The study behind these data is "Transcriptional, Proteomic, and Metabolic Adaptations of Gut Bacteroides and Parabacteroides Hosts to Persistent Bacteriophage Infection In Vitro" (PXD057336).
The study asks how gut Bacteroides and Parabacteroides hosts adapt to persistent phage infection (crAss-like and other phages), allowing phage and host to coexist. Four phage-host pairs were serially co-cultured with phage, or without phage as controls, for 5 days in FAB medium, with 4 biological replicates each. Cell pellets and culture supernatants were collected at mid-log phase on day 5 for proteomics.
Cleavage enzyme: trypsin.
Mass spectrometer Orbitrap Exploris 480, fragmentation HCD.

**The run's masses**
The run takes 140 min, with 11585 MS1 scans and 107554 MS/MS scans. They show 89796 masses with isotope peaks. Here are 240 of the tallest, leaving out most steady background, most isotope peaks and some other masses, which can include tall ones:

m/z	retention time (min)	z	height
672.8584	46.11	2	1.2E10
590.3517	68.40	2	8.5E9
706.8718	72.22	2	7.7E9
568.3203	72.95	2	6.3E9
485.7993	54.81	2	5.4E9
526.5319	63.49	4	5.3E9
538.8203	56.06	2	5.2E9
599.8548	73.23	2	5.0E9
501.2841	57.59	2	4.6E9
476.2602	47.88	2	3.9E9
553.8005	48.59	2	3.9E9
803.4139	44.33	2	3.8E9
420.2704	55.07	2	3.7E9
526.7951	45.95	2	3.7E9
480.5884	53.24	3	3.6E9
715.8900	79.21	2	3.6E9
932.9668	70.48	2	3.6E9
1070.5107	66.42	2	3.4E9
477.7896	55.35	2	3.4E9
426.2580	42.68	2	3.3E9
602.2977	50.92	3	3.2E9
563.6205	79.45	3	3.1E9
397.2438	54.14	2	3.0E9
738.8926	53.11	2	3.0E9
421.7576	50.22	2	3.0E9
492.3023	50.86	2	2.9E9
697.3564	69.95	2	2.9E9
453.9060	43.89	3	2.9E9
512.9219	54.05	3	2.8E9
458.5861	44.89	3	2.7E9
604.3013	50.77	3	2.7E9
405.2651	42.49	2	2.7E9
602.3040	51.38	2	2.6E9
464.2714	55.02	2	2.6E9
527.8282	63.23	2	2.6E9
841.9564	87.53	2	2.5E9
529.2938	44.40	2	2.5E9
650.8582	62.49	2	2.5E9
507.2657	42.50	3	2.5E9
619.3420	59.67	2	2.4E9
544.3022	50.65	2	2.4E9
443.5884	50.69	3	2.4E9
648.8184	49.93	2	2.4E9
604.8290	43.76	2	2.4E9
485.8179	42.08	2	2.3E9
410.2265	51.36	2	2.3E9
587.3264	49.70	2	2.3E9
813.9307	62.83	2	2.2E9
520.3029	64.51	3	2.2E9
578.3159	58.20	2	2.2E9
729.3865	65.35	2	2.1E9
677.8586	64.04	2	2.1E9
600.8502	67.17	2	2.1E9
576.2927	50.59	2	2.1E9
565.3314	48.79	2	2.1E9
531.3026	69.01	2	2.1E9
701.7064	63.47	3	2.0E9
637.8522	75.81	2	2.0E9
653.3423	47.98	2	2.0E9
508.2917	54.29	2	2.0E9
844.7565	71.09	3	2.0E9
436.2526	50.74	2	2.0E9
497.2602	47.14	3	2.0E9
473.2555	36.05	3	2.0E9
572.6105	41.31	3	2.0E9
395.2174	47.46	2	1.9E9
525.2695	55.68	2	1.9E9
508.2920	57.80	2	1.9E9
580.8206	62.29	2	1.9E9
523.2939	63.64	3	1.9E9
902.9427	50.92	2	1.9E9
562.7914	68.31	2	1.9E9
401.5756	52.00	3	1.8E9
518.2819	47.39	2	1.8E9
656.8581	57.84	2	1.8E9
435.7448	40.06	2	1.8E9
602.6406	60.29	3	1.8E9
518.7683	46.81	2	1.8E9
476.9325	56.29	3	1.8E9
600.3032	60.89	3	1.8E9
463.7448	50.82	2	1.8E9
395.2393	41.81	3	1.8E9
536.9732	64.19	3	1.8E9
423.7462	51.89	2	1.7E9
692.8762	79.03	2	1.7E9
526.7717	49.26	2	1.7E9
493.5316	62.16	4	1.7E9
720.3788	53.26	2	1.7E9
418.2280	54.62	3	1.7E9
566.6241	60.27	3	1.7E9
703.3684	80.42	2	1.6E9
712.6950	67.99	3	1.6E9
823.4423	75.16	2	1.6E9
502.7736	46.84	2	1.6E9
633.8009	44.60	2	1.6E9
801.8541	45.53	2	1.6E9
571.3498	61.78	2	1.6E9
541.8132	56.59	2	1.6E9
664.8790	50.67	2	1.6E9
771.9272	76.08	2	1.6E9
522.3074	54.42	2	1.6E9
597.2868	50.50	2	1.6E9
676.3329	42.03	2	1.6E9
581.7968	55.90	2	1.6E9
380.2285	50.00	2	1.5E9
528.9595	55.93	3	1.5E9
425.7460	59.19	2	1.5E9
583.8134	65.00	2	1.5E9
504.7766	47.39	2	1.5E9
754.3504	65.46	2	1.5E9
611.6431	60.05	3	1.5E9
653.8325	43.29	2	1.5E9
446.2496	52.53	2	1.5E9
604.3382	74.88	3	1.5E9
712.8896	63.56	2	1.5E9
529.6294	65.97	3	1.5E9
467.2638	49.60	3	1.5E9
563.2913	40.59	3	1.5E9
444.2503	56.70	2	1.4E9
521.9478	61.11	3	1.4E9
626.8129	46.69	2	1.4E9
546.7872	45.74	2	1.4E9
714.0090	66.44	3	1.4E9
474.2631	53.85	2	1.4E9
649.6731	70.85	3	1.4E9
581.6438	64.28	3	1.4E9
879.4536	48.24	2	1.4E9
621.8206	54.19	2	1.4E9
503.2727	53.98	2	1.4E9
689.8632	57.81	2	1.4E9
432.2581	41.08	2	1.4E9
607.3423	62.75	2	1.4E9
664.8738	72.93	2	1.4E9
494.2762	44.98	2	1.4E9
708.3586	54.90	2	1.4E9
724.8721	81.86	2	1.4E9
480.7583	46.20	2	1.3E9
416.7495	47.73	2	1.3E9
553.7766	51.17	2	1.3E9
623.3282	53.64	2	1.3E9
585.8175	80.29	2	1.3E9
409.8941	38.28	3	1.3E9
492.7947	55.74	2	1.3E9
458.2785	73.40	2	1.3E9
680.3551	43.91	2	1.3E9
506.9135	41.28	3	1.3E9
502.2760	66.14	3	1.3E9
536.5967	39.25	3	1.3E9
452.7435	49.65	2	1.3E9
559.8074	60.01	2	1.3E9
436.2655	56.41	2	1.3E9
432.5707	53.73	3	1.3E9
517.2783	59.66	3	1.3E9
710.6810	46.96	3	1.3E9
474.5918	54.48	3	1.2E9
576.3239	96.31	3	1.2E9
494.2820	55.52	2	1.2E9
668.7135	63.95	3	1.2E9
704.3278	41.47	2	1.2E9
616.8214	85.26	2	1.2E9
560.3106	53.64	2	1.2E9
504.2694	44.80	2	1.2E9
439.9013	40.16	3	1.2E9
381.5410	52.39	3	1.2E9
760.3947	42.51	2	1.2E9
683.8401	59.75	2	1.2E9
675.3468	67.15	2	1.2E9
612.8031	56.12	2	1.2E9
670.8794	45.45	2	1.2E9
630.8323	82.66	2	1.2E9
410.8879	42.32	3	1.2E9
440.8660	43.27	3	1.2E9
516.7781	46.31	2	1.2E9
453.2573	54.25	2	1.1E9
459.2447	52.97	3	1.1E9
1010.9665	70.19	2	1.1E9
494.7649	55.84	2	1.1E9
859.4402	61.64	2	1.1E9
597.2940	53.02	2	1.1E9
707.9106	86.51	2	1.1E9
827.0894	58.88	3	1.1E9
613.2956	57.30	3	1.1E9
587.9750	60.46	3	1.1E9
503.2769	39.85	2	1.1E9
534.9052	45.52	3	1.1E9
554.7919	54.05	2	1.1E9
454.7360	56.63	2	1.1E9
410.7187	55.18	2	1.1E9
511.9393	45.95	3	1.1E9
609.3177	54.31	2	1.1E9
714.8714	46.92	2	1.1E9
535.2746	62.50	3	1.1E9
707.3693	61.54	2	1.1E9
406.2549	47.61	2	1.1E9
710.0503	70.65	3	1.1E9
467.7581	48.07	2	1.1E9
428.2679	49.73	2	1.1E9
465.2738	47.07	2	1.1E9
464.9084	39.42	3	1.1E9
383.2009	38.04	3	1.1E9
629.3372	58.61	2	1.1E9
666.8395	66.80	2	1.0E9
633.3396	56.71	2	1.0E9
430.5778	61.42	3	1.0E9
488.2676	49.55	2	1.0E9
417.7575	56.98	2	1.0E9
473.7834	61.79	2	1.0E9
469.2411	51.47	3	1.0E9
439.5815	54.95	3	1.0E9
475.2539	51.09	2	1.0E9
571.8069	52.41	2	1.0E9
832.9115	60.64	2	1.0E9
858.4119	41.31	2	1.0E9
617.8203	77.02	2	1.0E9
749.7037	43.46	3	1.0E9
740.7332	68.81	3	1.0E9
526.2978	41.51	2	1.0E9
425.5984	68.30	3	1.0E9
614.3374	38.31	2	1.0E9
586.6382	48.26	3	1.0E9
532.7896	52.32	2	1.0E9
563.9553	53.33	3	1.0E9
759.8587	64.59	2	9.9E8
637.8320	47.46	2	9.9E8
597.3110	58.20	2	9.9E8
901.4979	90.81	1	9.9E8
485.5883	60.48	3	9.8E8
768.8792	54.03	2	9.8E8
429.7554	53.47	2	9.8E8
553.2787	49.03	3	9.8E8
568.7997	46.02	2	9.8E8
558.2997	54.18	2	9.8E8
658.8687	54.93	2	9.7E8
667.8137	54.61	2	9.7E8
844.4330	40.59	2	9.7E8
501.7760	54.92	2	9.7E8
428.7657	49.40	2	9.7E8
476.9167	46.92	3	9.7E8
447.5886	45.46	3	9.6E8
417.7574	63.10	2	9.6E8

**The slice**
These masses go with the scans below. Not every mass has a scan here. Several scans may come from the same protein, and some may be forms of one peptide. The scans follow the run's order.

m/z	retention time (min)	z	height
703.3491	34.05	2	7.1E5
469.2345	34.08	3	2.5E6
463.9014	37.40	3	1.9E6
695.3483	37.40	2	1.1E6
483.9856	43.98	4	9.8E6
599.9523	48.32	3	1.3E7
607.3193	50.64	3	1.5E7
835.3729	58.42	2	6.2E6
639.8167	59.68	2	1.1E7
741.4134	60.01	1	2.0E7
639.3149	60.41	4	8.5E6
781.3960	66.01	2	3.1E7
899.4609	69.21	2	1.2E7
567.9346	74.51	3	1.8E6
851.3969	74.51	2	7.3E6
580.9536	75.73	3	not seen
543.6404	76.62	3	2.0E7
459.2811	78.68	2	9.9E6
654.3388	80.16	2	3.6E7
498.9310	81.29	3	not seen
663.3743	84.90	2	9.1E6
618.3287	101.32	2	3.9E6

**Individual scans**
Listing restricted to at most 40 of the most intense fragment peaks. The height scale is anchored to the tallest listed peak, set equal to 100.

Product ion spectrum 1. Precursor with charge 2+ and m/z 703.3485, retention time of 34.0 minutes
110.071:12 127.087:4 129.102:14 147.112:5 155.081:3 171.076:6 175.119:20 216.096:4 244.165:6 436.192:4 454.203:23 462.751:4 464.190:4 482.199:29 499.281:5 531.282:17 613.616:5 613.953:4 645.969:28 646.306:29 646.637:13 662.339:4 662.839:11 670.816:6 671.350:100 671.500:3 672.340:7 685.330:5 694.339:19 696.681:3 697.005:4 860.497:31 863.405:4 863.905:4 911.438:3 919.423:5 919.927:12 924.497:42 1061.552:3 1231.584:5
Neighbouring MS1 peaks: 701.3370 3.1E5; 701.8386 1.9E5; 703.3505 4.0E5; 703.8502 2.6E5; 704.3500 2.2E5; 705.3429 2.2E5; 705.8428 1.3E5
Assigned peaks:
  175.119 y1 +R
  924.497 y7
  462.751 y7^2
  1061.552 y8 +H
  531.282 y8^2
  216.096 b3 +GGT
  482.199 b5 +EH
  1231.584 b11
  860.497 y7-CH4SO
  499.281 y8-CH4SO^2
  464.190 b5-H2O
  454.203 a5
  671.350 precursor-CH4SO^2
  694.339 precursor-H2O^2
  110.071 H immonium
First choice: GGTEHPM(+15.99)TLYKR
Probability: 0.90

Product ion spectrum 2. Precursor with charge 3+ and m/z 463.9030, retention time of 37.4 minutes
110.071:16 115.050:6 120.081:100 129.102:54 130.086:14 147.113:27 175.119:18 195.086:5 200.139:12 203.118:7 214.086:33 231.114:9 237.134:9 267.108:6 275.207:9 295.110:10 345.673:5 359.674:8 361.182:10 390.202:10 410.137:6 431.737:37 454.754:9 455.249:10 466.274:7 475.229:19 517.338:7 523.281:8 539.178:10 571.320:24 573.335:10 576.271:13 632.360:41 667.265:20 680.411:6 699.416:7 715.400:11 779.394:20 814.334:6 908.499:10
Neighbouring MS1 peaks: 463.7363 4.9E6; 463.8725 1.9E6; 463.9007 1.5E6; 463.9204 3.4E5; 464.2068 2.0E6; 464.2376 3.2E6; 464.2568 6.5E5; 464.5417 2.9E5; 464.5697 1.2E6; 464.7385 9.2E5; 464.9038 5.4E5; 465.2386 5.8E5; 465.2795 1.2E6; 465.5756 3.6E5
Compared with scan 1, this peptide measures about 16.00 Da lighter. Shared peaks include that scan's y1. Shifted by that mass, divided by the ion's charge: that scan's y7 to 908.499, y7^2 to 454.754, y8^2 to 523.281.
Assigned peaks:
  175.119 y1 +R
  466.274 y3 +YK
  680.411 y5 +TL
  908.499 y7 +PM
  454.754 y7^2
  523.281 y8^2 +H
  115.050 b2 +GG
  110.071 H immonium
First choice: GGTEHPMTLYKR
Probability: 0.90
Likely interfering peptide: FM(+15.99)DEIKK/2 at m/z 463.74, with y1 147.113, y2 275.207, b2 295.110, b3 410.137, b4 539.178, y5 632.360, y6 779.394

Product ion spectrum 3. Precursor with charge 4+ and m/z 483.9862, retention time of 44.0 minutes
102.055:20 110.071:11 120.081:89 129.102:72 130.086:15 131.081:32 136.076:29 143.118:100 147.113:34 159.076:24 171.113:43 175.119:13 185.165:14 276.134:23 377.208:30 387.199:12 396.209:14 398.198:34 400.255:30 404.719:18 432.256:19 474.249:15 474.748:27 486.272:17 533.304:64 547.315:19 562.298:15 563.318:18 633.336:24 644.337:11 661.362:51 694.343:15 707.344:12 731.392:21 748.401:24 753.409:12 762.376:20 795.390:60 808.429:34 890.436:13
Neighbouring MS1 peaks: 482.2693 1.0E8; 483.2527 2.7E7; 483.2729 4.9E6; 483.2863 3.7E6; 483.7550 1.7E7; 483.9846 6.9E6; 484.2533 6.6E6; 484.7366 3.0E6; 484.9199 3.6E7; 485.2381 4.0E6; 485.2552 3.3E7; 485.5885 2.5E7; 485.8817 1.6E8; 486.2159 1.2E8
Assigned peaks: -
First choice: no reliable match
Part of the spectrum fits: IREYAEQYPGVK/3 at m/z 484.92, with y1 147.113, y4 400.255, b4 562.298, y5 563.318, b5 633.336, b6 762.376, b7 890.436

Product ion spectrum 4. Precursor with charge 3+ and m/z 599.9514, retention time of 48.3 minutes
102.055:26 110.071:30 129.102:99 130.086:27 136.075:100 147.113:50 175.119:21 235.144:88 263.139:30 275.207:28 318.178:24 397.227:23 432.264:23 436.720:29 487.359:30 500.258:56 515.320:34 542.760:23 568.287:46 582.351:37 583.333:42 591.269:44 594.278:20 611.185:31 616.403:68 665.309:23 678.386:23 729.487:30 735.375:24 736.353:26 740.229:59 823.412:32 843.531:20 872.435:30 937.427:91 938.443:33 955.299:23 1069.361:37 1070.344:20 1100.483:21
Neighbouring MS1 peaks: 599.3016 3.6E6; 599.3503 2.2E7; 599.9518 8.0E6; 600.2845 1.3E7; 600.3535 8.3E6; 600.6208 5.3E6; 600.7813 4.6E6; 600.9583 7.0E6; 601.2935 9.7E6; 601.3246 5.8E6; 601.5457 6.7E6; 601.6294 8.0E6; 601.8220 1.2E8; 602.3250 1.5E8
Assigned peaks:
  147.113 y1 +K
  275.207 y2 +K
  487.359 y4 +IV
  616.403 y5 +E
  729.487 y6 +L
  843.531 y7 +N
  611.185 b5
  740.229 b6 +E
  1069.361 b9 +TNN
  129.102 y1-H2O
  130.086 y1-NH3
  594.278 precursor-NH3^3
  102.055 E immonium
  110.071 H immonium
First choice: C(+39.99)THDNETNNLEIVKK
Probability: 0.70
Close rivals: something unlisted (0.30)

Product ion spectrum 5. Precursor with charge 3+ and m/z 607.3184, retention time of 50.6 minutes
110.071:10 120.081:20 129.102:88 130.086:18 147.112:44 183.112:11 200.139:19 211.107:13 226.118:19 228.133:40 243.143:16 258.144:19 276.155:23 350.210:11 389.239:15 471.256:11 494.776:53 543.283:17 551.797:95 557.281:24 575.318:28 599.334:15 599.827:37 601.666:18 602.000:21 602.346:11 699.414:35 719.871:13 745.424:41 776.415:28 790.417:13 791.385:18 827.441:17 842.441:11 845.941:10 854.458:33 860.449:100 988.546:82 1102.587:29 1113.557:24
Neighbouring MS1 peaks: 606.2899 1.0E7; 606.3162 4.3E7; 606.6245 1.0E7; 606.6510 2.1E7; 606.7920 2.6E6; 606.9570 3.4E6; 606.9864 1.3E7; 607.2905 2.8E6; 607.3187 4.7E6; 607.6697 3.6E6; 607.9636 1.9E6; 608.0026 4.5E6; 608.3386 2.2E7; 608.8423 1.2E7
Assigned peaks:
  147.112 y1 +K
  276.155 y2 +E
  389.239 y3 +L
  988.546 y8
  494.776 y8^2
  129.102 y1-H2O
  130.086 y1-NH3
  258.144 y2-H2O
First choice: QM(+15.99)NISELVC(+57.02)RALLEK
Probability: 0.80
Close rivals: something unlisted (0.20)

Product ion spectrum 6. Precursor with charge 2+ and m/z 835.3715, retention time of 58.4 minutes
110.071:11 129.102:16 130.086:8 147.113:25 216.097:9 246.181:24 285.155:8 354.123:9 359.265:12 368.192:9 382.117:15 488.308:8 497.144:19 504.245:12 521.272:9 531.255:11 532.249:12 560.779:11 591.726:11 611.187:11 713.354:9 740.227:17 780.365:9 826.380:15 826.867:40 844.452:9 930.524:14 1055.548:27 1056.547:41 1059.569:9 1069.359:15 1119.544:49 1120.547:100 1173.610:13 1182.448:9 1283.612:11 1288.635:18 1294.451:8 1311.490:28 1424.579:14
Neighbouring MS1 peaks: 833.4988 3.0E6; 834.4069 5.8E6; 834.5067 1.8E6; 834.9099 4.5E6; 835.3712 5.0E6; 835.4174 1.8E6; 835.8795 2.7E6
Assigned peaks:
  147.113 y1 +K
  246.181 y2 +V
  359.265 y3 +I
  488.308 y4 +E
  930.524 y8
  1059.569 y9 +E
  1173.610 y10 +N
  1288.635 y11 +D
  713.354 y12^2 +H
  382.117 b3 +C(+39.99)TH
  497.144 b4 +D
  611.187 b5 +N
  740.227 b6 +E
  1069.359 b9 +TNN
  1182.448 b10 +L
  591.726 b10^2
  1311.490 b11 +E
  1424.579 b12 +I
  129.102 y1-H2O
  130.086 y1-NH3
  1294.451 b11-NH3
  354.123 a3
  826.867 precursor-NH3^2
  216.097 TN internal
  110.071 H immonium
First choice: C(+39.99)THDNETNNLEIVK
Probability: 0.75
Close rivals: something unlisted (0.25)

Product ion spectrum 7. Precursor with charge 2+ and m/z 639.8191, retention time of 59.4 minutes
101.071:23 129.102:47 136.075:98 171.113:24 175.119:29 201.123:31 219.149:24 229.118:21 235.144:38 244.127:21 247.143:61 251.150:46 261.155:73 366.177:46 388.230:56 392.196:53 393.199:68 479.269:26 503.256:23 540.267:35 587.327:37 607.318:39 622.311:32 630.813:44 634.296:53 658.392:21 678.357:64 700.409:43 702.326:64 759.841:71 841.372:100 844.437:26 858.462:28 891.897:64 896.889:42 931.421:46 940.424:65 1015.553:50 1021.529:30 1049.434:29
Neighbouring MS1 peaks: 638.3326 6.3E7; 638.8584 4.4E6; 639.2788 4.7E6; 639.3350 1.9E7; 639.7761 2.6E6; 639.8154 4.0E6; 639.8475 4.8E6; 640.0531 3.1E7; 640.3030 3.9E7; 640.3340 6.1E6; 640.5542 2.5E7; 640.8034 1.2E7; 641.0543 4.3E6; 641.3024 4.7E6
Assigned peaks:
  175.119 y1 +R
  658.392 y6
  858.462 y8 +AE
  1021.529 y9 +Y
  101.071 a1
  630.813 precursor-H2O^2
  136.075 Y immonium
First choice: QEYAEVEALAR
Probability: 0.90
Likely interfering peptide: LHDIQAPTYDC(+57.02)NREPIMDVNR/4 at m/z 640.05, with b2 251.150, b3 366.177, y3 388.230, y4 503.256, b5 607.318, y5 634.296, b6 678.357, y7 844.437

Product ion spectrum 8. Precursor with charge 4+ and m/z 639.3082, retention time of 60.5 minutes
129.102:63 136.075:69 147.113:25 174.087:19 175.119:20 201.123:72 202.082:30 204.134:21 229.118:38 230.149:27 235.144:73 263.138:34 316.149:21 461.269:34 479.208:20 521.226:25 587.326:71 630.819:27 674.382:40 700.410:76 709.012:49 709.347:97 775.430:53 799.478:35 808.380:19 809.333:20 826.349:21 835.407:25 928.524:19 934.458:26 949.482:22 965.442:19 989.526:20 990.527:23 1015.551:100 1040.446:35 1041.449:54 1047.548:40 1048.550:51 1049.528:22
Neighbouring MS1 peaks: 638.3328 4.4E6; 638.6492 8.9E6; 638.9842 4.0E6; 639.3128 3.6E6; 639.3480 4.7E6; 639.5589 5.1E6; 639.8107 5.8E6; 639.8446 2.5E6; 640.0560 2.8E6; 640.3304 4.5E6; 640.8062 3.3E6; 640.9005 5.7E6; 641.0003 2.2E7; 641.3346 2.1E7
Assigned peaks:
  147.113 y1 +K
  204.134 y2 +G
  709.347 y6
  709.012 y18^3
  202.082 b2 +NS
  129.102 y1-H2O
  174.087 a2
  136.075 Y immonium
First choice: NSDIPVYHKDVDAYEVFDKDGK
Probability: 0.60
Close rivals: something unlisted (0.40)
Likely interfering peptide: VYSEVIGNIQR/2 at m/z 639.34, with y1 175.119, b2 263.138, y5 587.326, y6 700.410, y7 799.478, y8 928.524, y9 1015.551

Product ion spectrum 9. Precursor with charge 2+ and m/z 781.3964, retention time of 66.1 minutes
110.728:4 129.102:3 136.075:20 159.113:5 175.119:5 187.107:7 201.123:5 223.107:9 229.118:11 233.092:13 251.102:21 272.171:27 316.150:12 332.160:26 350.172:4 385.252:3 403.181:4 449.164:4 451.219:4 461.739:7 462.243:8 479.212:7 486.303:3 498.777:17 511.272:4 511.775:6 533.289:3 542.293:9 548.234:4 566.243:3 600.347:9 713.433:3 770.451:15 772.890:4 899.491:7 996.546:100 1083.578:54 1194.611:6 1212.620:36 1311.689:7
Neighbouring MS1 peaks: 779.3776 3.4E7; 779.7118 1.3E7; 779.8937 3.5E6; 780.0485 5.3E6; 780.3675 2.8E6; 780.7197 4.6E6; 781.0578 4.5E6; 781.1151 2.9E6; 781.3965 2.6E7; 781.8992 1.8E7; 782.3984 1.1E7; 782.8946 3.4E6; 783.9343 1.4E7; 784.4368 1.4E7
Assigned peaks:
  175.119 y1 +R
  272.171 y2 +P
  385.252 y3 +I
  486.303 y4 +T
  600.347 y5 +N
  713.433 y6 +L
  770.451 y7 +G
  899.491 y8 +E
  996.546 y9 +P
  498.777 y9^2
  1083.578 y10 +S
  542.293 y10^2
  1212.620 y11 +E
  1311.689 y12 +V
  251.102 b2 +YS
  350.172 b3 +V
  479.212 b4 +E
  566.243 b5 +S
  533.289 y10-H2O^2
  1194.611 y11-H2O
  233.092 b2-H2O
  332.160 b3-H2O
  548.234 b5-H2O
  223.107 a2
  451.219 a4
  159.113 SV-CO internal
  187.107 SV internal
  201.123 VE-CO internal
  229.118 VE internal
  316.150 SVE internal
  403.181 SVES internal
  136.075 Y immonium
First choice: YSVESPEGLNTIPR
Probability: 0.99

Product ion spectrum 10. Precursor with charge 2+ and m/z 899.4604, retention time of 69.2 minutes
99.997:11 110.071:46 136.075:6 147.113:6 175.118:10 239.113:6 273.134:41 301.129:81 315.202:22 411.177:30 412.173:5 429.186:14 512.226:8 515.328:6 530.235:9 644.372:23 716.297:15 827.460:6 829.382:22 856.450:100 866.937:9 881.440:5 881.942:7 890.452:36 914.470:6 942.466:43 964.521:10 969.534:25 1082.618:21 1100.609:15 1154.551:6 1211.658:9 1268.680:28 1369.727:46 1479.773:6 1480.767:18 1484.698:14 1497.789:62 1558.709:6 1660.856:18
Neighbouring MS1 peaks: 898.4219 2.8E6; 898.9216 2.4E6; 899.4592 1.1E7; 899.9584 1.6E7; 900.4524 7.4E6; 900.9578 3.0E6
Assigned peaks:
  175.118 y1 +R
  515.328 y4 +LVQ
  644.372 y5 +E
  856.450 y7 +PD
  969.534 y8 +I
  1082.618 y9 +L
  1211.658 y10 +E
  1268.680 y11 +G
  1369.727 y12 +T
  1497.789 y13 +Q
  1660.856 y14 +Y
  301.129 b2 +HY
  429.186 b3 +Q
  530.235 b4 +T
  716.297 b6 +GE
  829.382 b7 +L
  942.466 b8 +I
  1154.551 b10 +PD
  1479.773 y13-H2O
  1480.767 y13-NH3
  411.177 b3-H2O
  512.226 b4-H2O
  273.134 a2
  914.470 a8
  890.452 precursor-H2O^2
  110.071 H immonium
  136.075 Y immonium
First choice: HYQTGELIPDELVQR
Probability: 0.99
Likely interfering peptide: TDVYENLHAAGVVDPAK/2 at m/z 899.95, with y1 147.113, y3 315.202, y9 827.460, y10 964.521, b14 1484.698

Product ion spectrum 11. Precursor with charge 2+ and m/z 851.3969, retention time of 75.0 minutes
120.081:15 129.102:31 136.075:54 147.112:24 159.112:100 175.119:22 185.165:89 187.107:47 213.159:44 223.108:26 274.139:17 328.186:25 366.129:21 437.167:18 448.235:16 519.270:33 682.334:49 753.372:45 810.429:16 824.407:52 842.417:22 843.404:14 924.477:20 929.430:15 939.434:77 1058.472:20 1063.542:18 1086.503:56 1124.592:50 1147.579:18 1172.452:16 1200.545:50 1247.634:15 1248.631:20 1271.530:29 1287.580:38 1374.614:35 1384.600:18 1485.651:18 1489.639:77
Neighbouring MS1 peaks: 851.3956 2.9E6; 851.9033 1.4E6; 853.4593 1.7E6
Assigned peaks:
  175.119 y1 +R
  448.235 y3 +C(+57.02)L
  519.270 y4 +A
  682.334 y5 +Y
  753.372 y6 +A
  824.407 y7 +A
  939.434 y8 +D
  1086.503 y9 +F
  1200.545 y10 +N
  1287.580 y11 +S
  1374.614 y12 +S
  1489.639 y13 +D
  213.159 b2 +IV
  328.186 b3 +D
  185.165 a2
  120.081 F immonium
  136.075 Y immonium
First choice: IVDSSNFDAAYAC(+57.02)LR
Probability: 0.99

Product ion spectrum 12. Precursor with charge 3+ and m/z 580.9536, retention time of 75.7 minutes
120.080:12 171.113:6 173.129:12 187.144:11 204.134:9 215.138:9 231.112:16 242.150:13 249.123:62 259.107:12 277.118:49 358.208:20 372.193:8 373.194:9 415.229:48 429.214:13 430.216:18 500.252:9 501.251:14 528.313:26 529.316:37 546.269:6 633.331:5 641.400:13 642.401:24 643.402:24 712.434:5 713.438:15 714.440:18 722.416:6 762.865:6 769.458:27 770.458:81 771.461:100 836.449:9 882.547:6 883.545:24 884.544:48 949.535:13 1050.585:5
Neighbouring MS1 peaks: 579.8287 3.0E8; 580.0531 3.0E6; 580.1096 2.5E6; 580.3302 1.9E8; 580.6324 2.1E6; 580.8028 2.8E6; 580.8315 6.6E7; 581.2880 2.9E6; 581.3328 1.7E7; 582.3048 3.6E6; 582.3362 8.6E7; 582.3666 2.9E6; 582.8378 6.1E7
Assigned peaks: -
First choice: none found
Part of the spectrum fits: EFIGAIIGPGGK/2 at m/z 579.83, with y2 204.134, b2 277.118, y4 358.208, y5 415.229, y6 528.313, y7 641.400, y8 712.434, y9 769.458, y10 882.547

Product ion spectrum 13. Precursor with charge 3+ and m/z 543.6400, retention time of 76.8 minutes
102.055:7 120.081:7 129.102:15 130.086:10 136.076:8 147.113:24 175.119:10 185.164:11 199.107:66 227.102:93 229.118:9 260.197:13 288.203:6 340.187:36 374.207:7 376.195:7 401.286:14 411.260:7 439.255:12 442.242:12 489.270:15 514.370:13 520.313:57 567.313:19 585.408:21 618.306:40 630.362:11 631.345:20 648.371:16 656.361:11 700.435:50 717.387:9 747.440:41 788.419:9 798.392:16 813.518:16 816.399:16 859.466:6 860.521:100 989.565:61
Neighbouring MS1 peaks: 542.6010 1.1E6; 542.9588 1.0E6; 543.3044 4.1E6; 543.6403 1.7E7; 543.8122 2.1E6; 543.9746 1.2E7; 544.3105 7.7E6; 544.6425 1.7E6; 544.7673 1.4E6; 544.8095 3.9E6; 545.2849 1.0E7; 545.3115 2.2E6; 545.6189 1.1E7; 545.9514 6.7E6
Assigned peaks:
  175.119 y1 +R
  288.203 y2 +I
  401.286 y3 +L
  514.370 y4 +L
  585.408 y5 +A
  700.435 y6 +D
  813.518 y7 +I
  816.399 b7
  798.392 b7-H2O
  102.055 E immonium
  120.081 F immonium
First choice: FRGQEPTIDALLIR
Probability: 0.99

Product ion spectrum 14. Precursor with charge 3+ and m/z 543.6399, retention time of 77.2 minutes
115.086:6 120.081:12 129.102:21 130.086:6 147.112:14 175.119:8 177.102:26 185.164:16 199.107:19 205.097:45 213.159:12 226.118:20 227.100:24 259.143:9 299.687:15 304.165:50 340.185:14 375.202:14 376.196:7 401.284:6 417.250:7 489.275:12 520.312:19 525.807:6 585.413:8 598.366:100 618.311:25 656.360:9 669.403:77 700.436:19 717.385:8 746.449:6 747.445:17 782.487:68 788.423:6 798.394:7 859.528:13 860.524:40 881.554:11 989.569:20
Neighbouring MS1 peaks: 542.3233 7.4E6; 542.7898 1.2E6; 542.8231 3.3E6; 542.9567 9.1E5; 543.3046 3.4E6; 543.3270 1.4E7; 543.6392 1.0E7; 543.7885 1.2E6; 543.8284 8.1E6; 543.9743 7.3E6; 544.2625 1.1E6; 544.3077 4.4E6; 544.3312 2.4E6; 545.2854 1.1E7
Assigned peaks:
  175.119 y1 +R
  401.284 y3 +LI
  585.413 y5 +AL
  700.436 y6 +D
  618.311 b5
  798.394 b7-H2O
  120.081 F immonium
First choice: FRGQEPTIDALLIR
Probability: 0.45
Close rivals: IKDDAIIAAVELSNR selected as M+1 (0.45)
Likely interfering peptide: GFVIAPIVNR/2 at m/z 543.33, with b2 205.097, b3 304.165, b4 417.250, y5 598.366, y6 669.403, y7 782.487, y8 881.554

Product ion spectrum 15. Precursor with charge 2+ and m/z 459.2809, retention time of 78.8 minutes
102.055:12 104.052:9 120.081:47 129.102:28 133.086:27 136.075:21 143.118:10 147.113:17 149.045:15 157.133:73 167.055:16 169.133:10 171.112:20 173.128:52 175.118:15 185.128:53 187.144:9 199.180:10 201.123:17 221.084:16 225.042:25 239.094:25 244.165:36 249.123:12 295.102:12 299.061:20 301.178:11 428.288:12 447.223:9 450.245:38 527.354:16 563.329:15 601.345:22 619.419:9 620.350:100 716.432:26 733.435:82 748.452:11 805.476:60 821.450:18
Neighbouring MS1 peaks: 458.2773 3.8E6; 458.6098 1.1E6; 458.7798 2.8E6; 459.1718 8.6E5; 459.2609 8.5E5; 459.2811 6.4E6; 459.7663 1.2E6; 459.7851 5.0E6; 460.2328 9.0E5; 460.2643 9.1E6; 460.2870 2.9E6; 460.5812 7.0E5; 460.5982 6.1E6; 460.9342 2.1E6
Assigned peaks:
  175.118 y1 +R
  450.245 y4 +GFA
  563.329 y5 +L
  620.350 y6 +G
  733.435 y7 +L
  185.128 b2 +AL
  157.133 a2
  143.118 LG-CO internal
  171.112 LG internal
  120.081 F immonium
First choice: ALLGLGFAR
Probability: 0.99

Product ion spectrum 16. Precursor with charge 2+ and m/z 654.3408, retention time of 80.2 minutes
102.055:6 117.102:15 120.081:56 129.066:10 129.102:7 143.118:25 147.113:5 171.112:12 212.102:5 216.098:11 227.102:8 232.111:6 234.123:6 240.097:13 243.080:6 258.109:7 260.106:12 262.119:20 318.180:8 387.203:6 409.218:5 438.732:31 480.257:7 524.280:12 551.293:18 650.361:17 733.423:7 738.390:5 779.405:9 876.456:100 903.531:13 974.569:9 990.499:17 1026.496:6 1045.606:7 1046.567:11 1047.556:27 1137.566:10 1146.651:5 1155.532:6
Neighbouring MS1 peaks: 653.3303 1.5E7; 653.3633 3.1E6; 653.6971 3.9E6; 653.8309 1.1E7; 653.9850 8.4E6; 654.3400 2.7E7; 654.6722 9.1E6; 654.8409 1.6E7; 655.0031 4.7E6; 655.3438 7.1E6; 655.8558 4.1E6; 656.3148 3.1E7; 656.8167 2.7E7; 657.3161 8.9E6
Assigned peaks:
  409.218 y3 +SFR
  480.257 y4 +A
  551.293 y5 +A
  650.361 y6 +V
  779.405 y7 +E
  876.456 y8 +P
  438.732 y8^2
  990.499 y9 +N
  1137.566 y10 +F
  171.112 b2 +GI
  318.180 b3 +F
  143.118 a2
  212.102 NP internal
  227.102 PE internal
  234.123 FN-CO internal
  262.119 FN internal
  102.055 E immonium
  120.081 F immonium
First choice: GIFNPEVAASFR
Probability: 0.99

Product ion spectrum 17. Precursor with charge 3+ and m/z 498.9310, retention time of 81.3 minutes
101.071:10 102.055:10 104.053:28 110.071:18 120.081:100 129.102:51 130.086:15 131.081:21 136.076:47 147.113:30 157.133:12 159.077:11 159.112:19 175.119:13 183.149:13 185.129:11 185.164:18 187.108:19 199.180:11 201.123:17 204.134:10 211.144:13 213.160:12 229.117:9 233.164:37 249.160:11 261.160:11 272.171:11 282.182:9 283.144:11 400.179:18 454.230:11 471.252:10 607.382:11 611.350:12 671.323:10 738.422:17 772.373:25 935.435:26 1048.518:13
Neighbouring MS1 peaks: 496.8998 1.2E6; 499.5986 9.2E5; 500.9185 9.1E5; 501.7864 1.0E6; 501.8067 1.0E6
Assigned peaks:
  175.119 y1 +R
  272.171 y2 +P
  671.323 y5 +DFH
  772.373 y6 +T
  935.435 y7 +Y
  1048.518 y8 +L
  261.160 b2 +FL
  233.164 a2
  159.112 SV-CO internal
  185.164 VL-CO internal
  187.108 SV internal
  201.123 LS internal
  213.160 VL internal
  110.071 H immonium
  120.081 F immonium
  136.076 Y immonium
First choice: FLSVLYTDFHPR
Probability: 0.99

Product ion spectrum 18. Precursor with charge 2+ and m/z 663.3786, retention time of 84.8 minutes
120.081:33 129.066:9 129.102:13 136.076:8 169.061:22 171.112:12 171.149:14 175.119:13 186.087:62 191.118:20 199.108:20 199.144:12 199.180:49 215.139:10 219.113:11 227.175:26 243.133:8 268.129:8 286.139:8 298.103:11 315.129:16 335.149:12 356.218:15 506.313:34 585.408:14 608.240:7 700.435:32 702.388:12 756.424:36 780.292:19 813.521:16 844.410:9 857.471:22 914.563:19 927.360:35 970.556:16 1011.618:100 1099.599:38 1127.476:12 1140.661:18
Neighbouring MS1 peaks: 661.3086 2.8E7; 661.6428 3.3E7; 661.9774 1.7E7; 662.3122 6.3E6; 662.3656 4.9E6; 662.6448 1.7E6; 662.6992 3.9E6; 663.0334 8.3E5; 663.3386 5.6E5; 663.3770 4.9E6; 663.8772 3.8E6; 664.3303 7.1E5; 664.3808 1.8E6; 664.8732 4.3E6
Against scan 13, the neutral mass is about 303.16 Da lighter. The peaks in common include scan 13's y1, y5, y6 and y7.
Assigned peaks:
  175.119 y1 +R
  585.408 y5
  700.435 y6 +D
  813.521 y7 +I
  914.563 y8 +T
  1011.618 y9 +P
  506.313 y9^2
  1140.661 y10 +E
  186.087 b2 +GQ
  315.129 b3 +E
  169.061 b2-NH3
  298.103 b3-NH3
  171.112 PT-CO internal
  199.108 PT internal
  215.139 TI internal
First choice: GQEPTIDALLIR
Probability: 0.90
Likely interfering peptide: IIELTPNGIIDK/2 at m/z 663.38, with b2 227.175, b3 356.218, y7 756.424, y8 857.471, y9 970.556, y10 1099.599

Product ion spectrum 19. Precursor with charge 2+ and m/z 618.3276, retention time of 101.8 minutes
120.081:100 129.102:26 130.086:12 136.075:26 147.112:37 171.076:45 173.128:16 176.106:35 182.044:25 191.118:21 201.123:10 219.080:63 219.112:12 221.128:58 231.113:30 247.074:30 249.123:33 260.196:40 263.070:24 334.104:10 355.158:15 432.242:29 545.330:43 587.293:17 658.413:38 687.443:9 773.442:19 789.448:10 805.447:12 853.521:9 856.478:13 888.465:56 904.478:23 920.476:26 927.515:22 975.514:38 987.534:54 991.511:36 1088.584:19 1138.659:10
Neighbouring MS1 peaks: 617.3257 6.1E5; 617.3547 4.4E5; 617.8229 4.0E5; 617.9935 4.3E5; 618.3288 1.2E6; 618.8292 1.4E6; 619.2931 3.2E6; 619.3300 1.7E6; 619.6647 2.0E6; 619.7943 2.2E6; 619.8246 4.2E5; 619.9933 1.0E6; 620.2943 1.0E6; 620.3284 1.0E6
Assigned peaks:
  147.112 y1 +K
  260.196 y2 +L
  545.330 y5 +GDL
  658.413 y6 +I
  773.442 y7 +D
  888.465 y8 +D
  987.534 y9 +V
  1088.584 y10 +T
  249.123 b2 +FT
  129.102 y1-H2O
  130.086 y1-NH3
  231.113 b2-H2O
  221.128 a2
  173.128 TV-CO internal
  201.123 TV internal
  120.081 F immonium
First choice: FTVDDIGDLLK
Probability: 0.99

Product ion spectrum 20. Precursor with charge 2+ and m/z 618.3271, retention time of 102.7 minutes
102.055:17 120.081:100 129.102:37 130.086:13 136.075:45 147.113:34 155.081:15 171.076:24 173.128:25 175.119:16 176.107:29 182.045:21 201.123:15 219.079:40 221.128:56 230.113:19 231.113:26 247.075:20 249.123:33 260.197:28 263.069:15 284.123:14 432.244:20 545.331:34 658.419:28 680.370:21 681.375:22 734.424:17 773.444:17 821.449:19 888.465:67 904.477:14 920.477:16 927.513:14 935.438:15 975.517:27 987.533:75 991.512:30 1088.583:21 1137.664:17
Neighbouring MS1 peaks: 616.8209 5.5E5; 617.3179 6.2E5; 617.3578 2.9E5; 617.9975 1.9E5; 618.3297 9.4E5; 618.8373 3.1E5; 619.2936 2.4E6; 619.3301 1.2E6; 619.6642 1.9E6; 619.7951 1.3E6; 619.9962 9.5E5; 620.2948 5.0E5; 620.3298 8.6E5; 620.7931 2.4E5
Same precursor as scan 19. Shared peaks include that scan's y1, y2, y5, y6, y7, y8, y9 and y10.
Assigned peaks:
  147.113 y1 +K
  260.197 y2 +L
  545.331 y5 +GDL
  658.419 y6 +I
  773.444 y7 +D
  888.465 y8 +D
  987.533 y9 +V
  1088.583 y10 +T
  249.123 b2 +FT
  129.102 y1-H2O
  130.086 y1-NH3
  231.113 b2-H2O
  221.128 a2
  173.128 TV-CO internal
  201.123 TV internal
  120.081 F immonium
First choice: FTVDDIGDLLK
Probability: 0.99

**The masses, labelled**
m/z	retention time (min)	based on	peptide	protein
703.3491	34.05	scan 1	GGTEHPM(+15.99)TLYKR	M3 family peptidase (A0AB37M7W0)
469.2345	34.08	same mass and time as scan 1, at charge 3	GGTEHPM(+15.99)TLYKR	M3 family peptidase (A0AB37M7W0)
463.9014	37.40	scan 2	GGTEHPMTLYKR	M3 family peptidase (A0AB37M7W0)
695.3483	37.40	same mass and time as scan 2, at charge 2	GGTEHPMTLYKR	M3 family peptidase (A0AB37M7W0)
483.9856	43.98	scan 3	unknown	-
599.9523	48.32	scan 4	C(+39.99)THDNETNNLEIVKK (uncertain)	M3 family peptidase (A0AB37M7W0), if the peptide is right
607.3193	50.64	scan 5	QM(+15.99)NISELVC(+57.02)RALLEK (uncertain)	-
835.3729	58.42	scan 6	C(+39.99)THDNETNNLEIVK (uncertain)	M3 family peptidase (A0AB37M7W0), if the peptide is right
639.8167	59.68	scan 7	QEYAEVEALAR	M3 family peptidase (A0AB37M7W0)
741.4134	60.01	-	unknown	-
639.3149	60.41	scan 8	NSDIPVYHKDVDAYEVFDKDGK (uncertain)	M3 family peptidase (A0AB37M7W0), if the peptide is right
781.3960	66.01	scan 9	YSVESPEGLNTIPR	DUF4943 domain-containing protein (A0A414L4T4)
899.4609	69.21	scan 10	HYQTGELIPDELVQR	M3 family peptidase (A0AB37M7W0)
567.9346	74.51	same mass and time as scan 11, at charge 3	IVDSSNFDAAYAC(+57.02)LR	M3 family peptidase (A0AB37M7W0)
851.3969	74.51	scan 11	IVDSSNFDAAYAC(+57.02)LR	M3 family peptidase (A0AB37M7W0)
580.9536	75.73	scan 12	unknown	-
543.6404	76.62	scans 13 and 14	FRGQEPTIDALLIR	M3 family peptidase (A0AB37M7W0)
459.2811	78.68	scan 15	ALLGLGFAR	Probable ATP-binding protein YbiT (A0AAQ0RQ81)
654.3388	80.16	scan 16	GIFNPEVAASFR	M3 family peptidase (A0AB37M7W0)
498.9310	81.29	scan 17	FLSVLYTDFHPR	M3 family peptidase (A0AB37M7W0)
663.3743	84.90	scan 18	GQEPTIDALLIR	M3 family peptidase (A0AB37M7W0)
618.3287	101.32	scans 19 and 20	FTVDDIGDLLK	DUF4943 domain-containing protein (A0A414L4T4)

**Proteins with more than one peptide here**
- Scans 1, 2, 7, 10, 11, 13, 16, 17 and 18: 8 peptides of M3 family peptidase (DWZ32_20415, A0AB37M7W0, Bacteroides intestinalis). These scans cover residues 316-326, 409-420, 527-556, 637-648 and 655-680 of its 685 residues. Scans 4, 6, 8 and 14 may belong here too.
- Scans 9, 19 and 20: 2 peptides of DUF4943 domain-containing protein (DW712_18100, A0A414L4T4, Bacteroides intestinalis). These scans cover residues 49-73 of its 180 residues.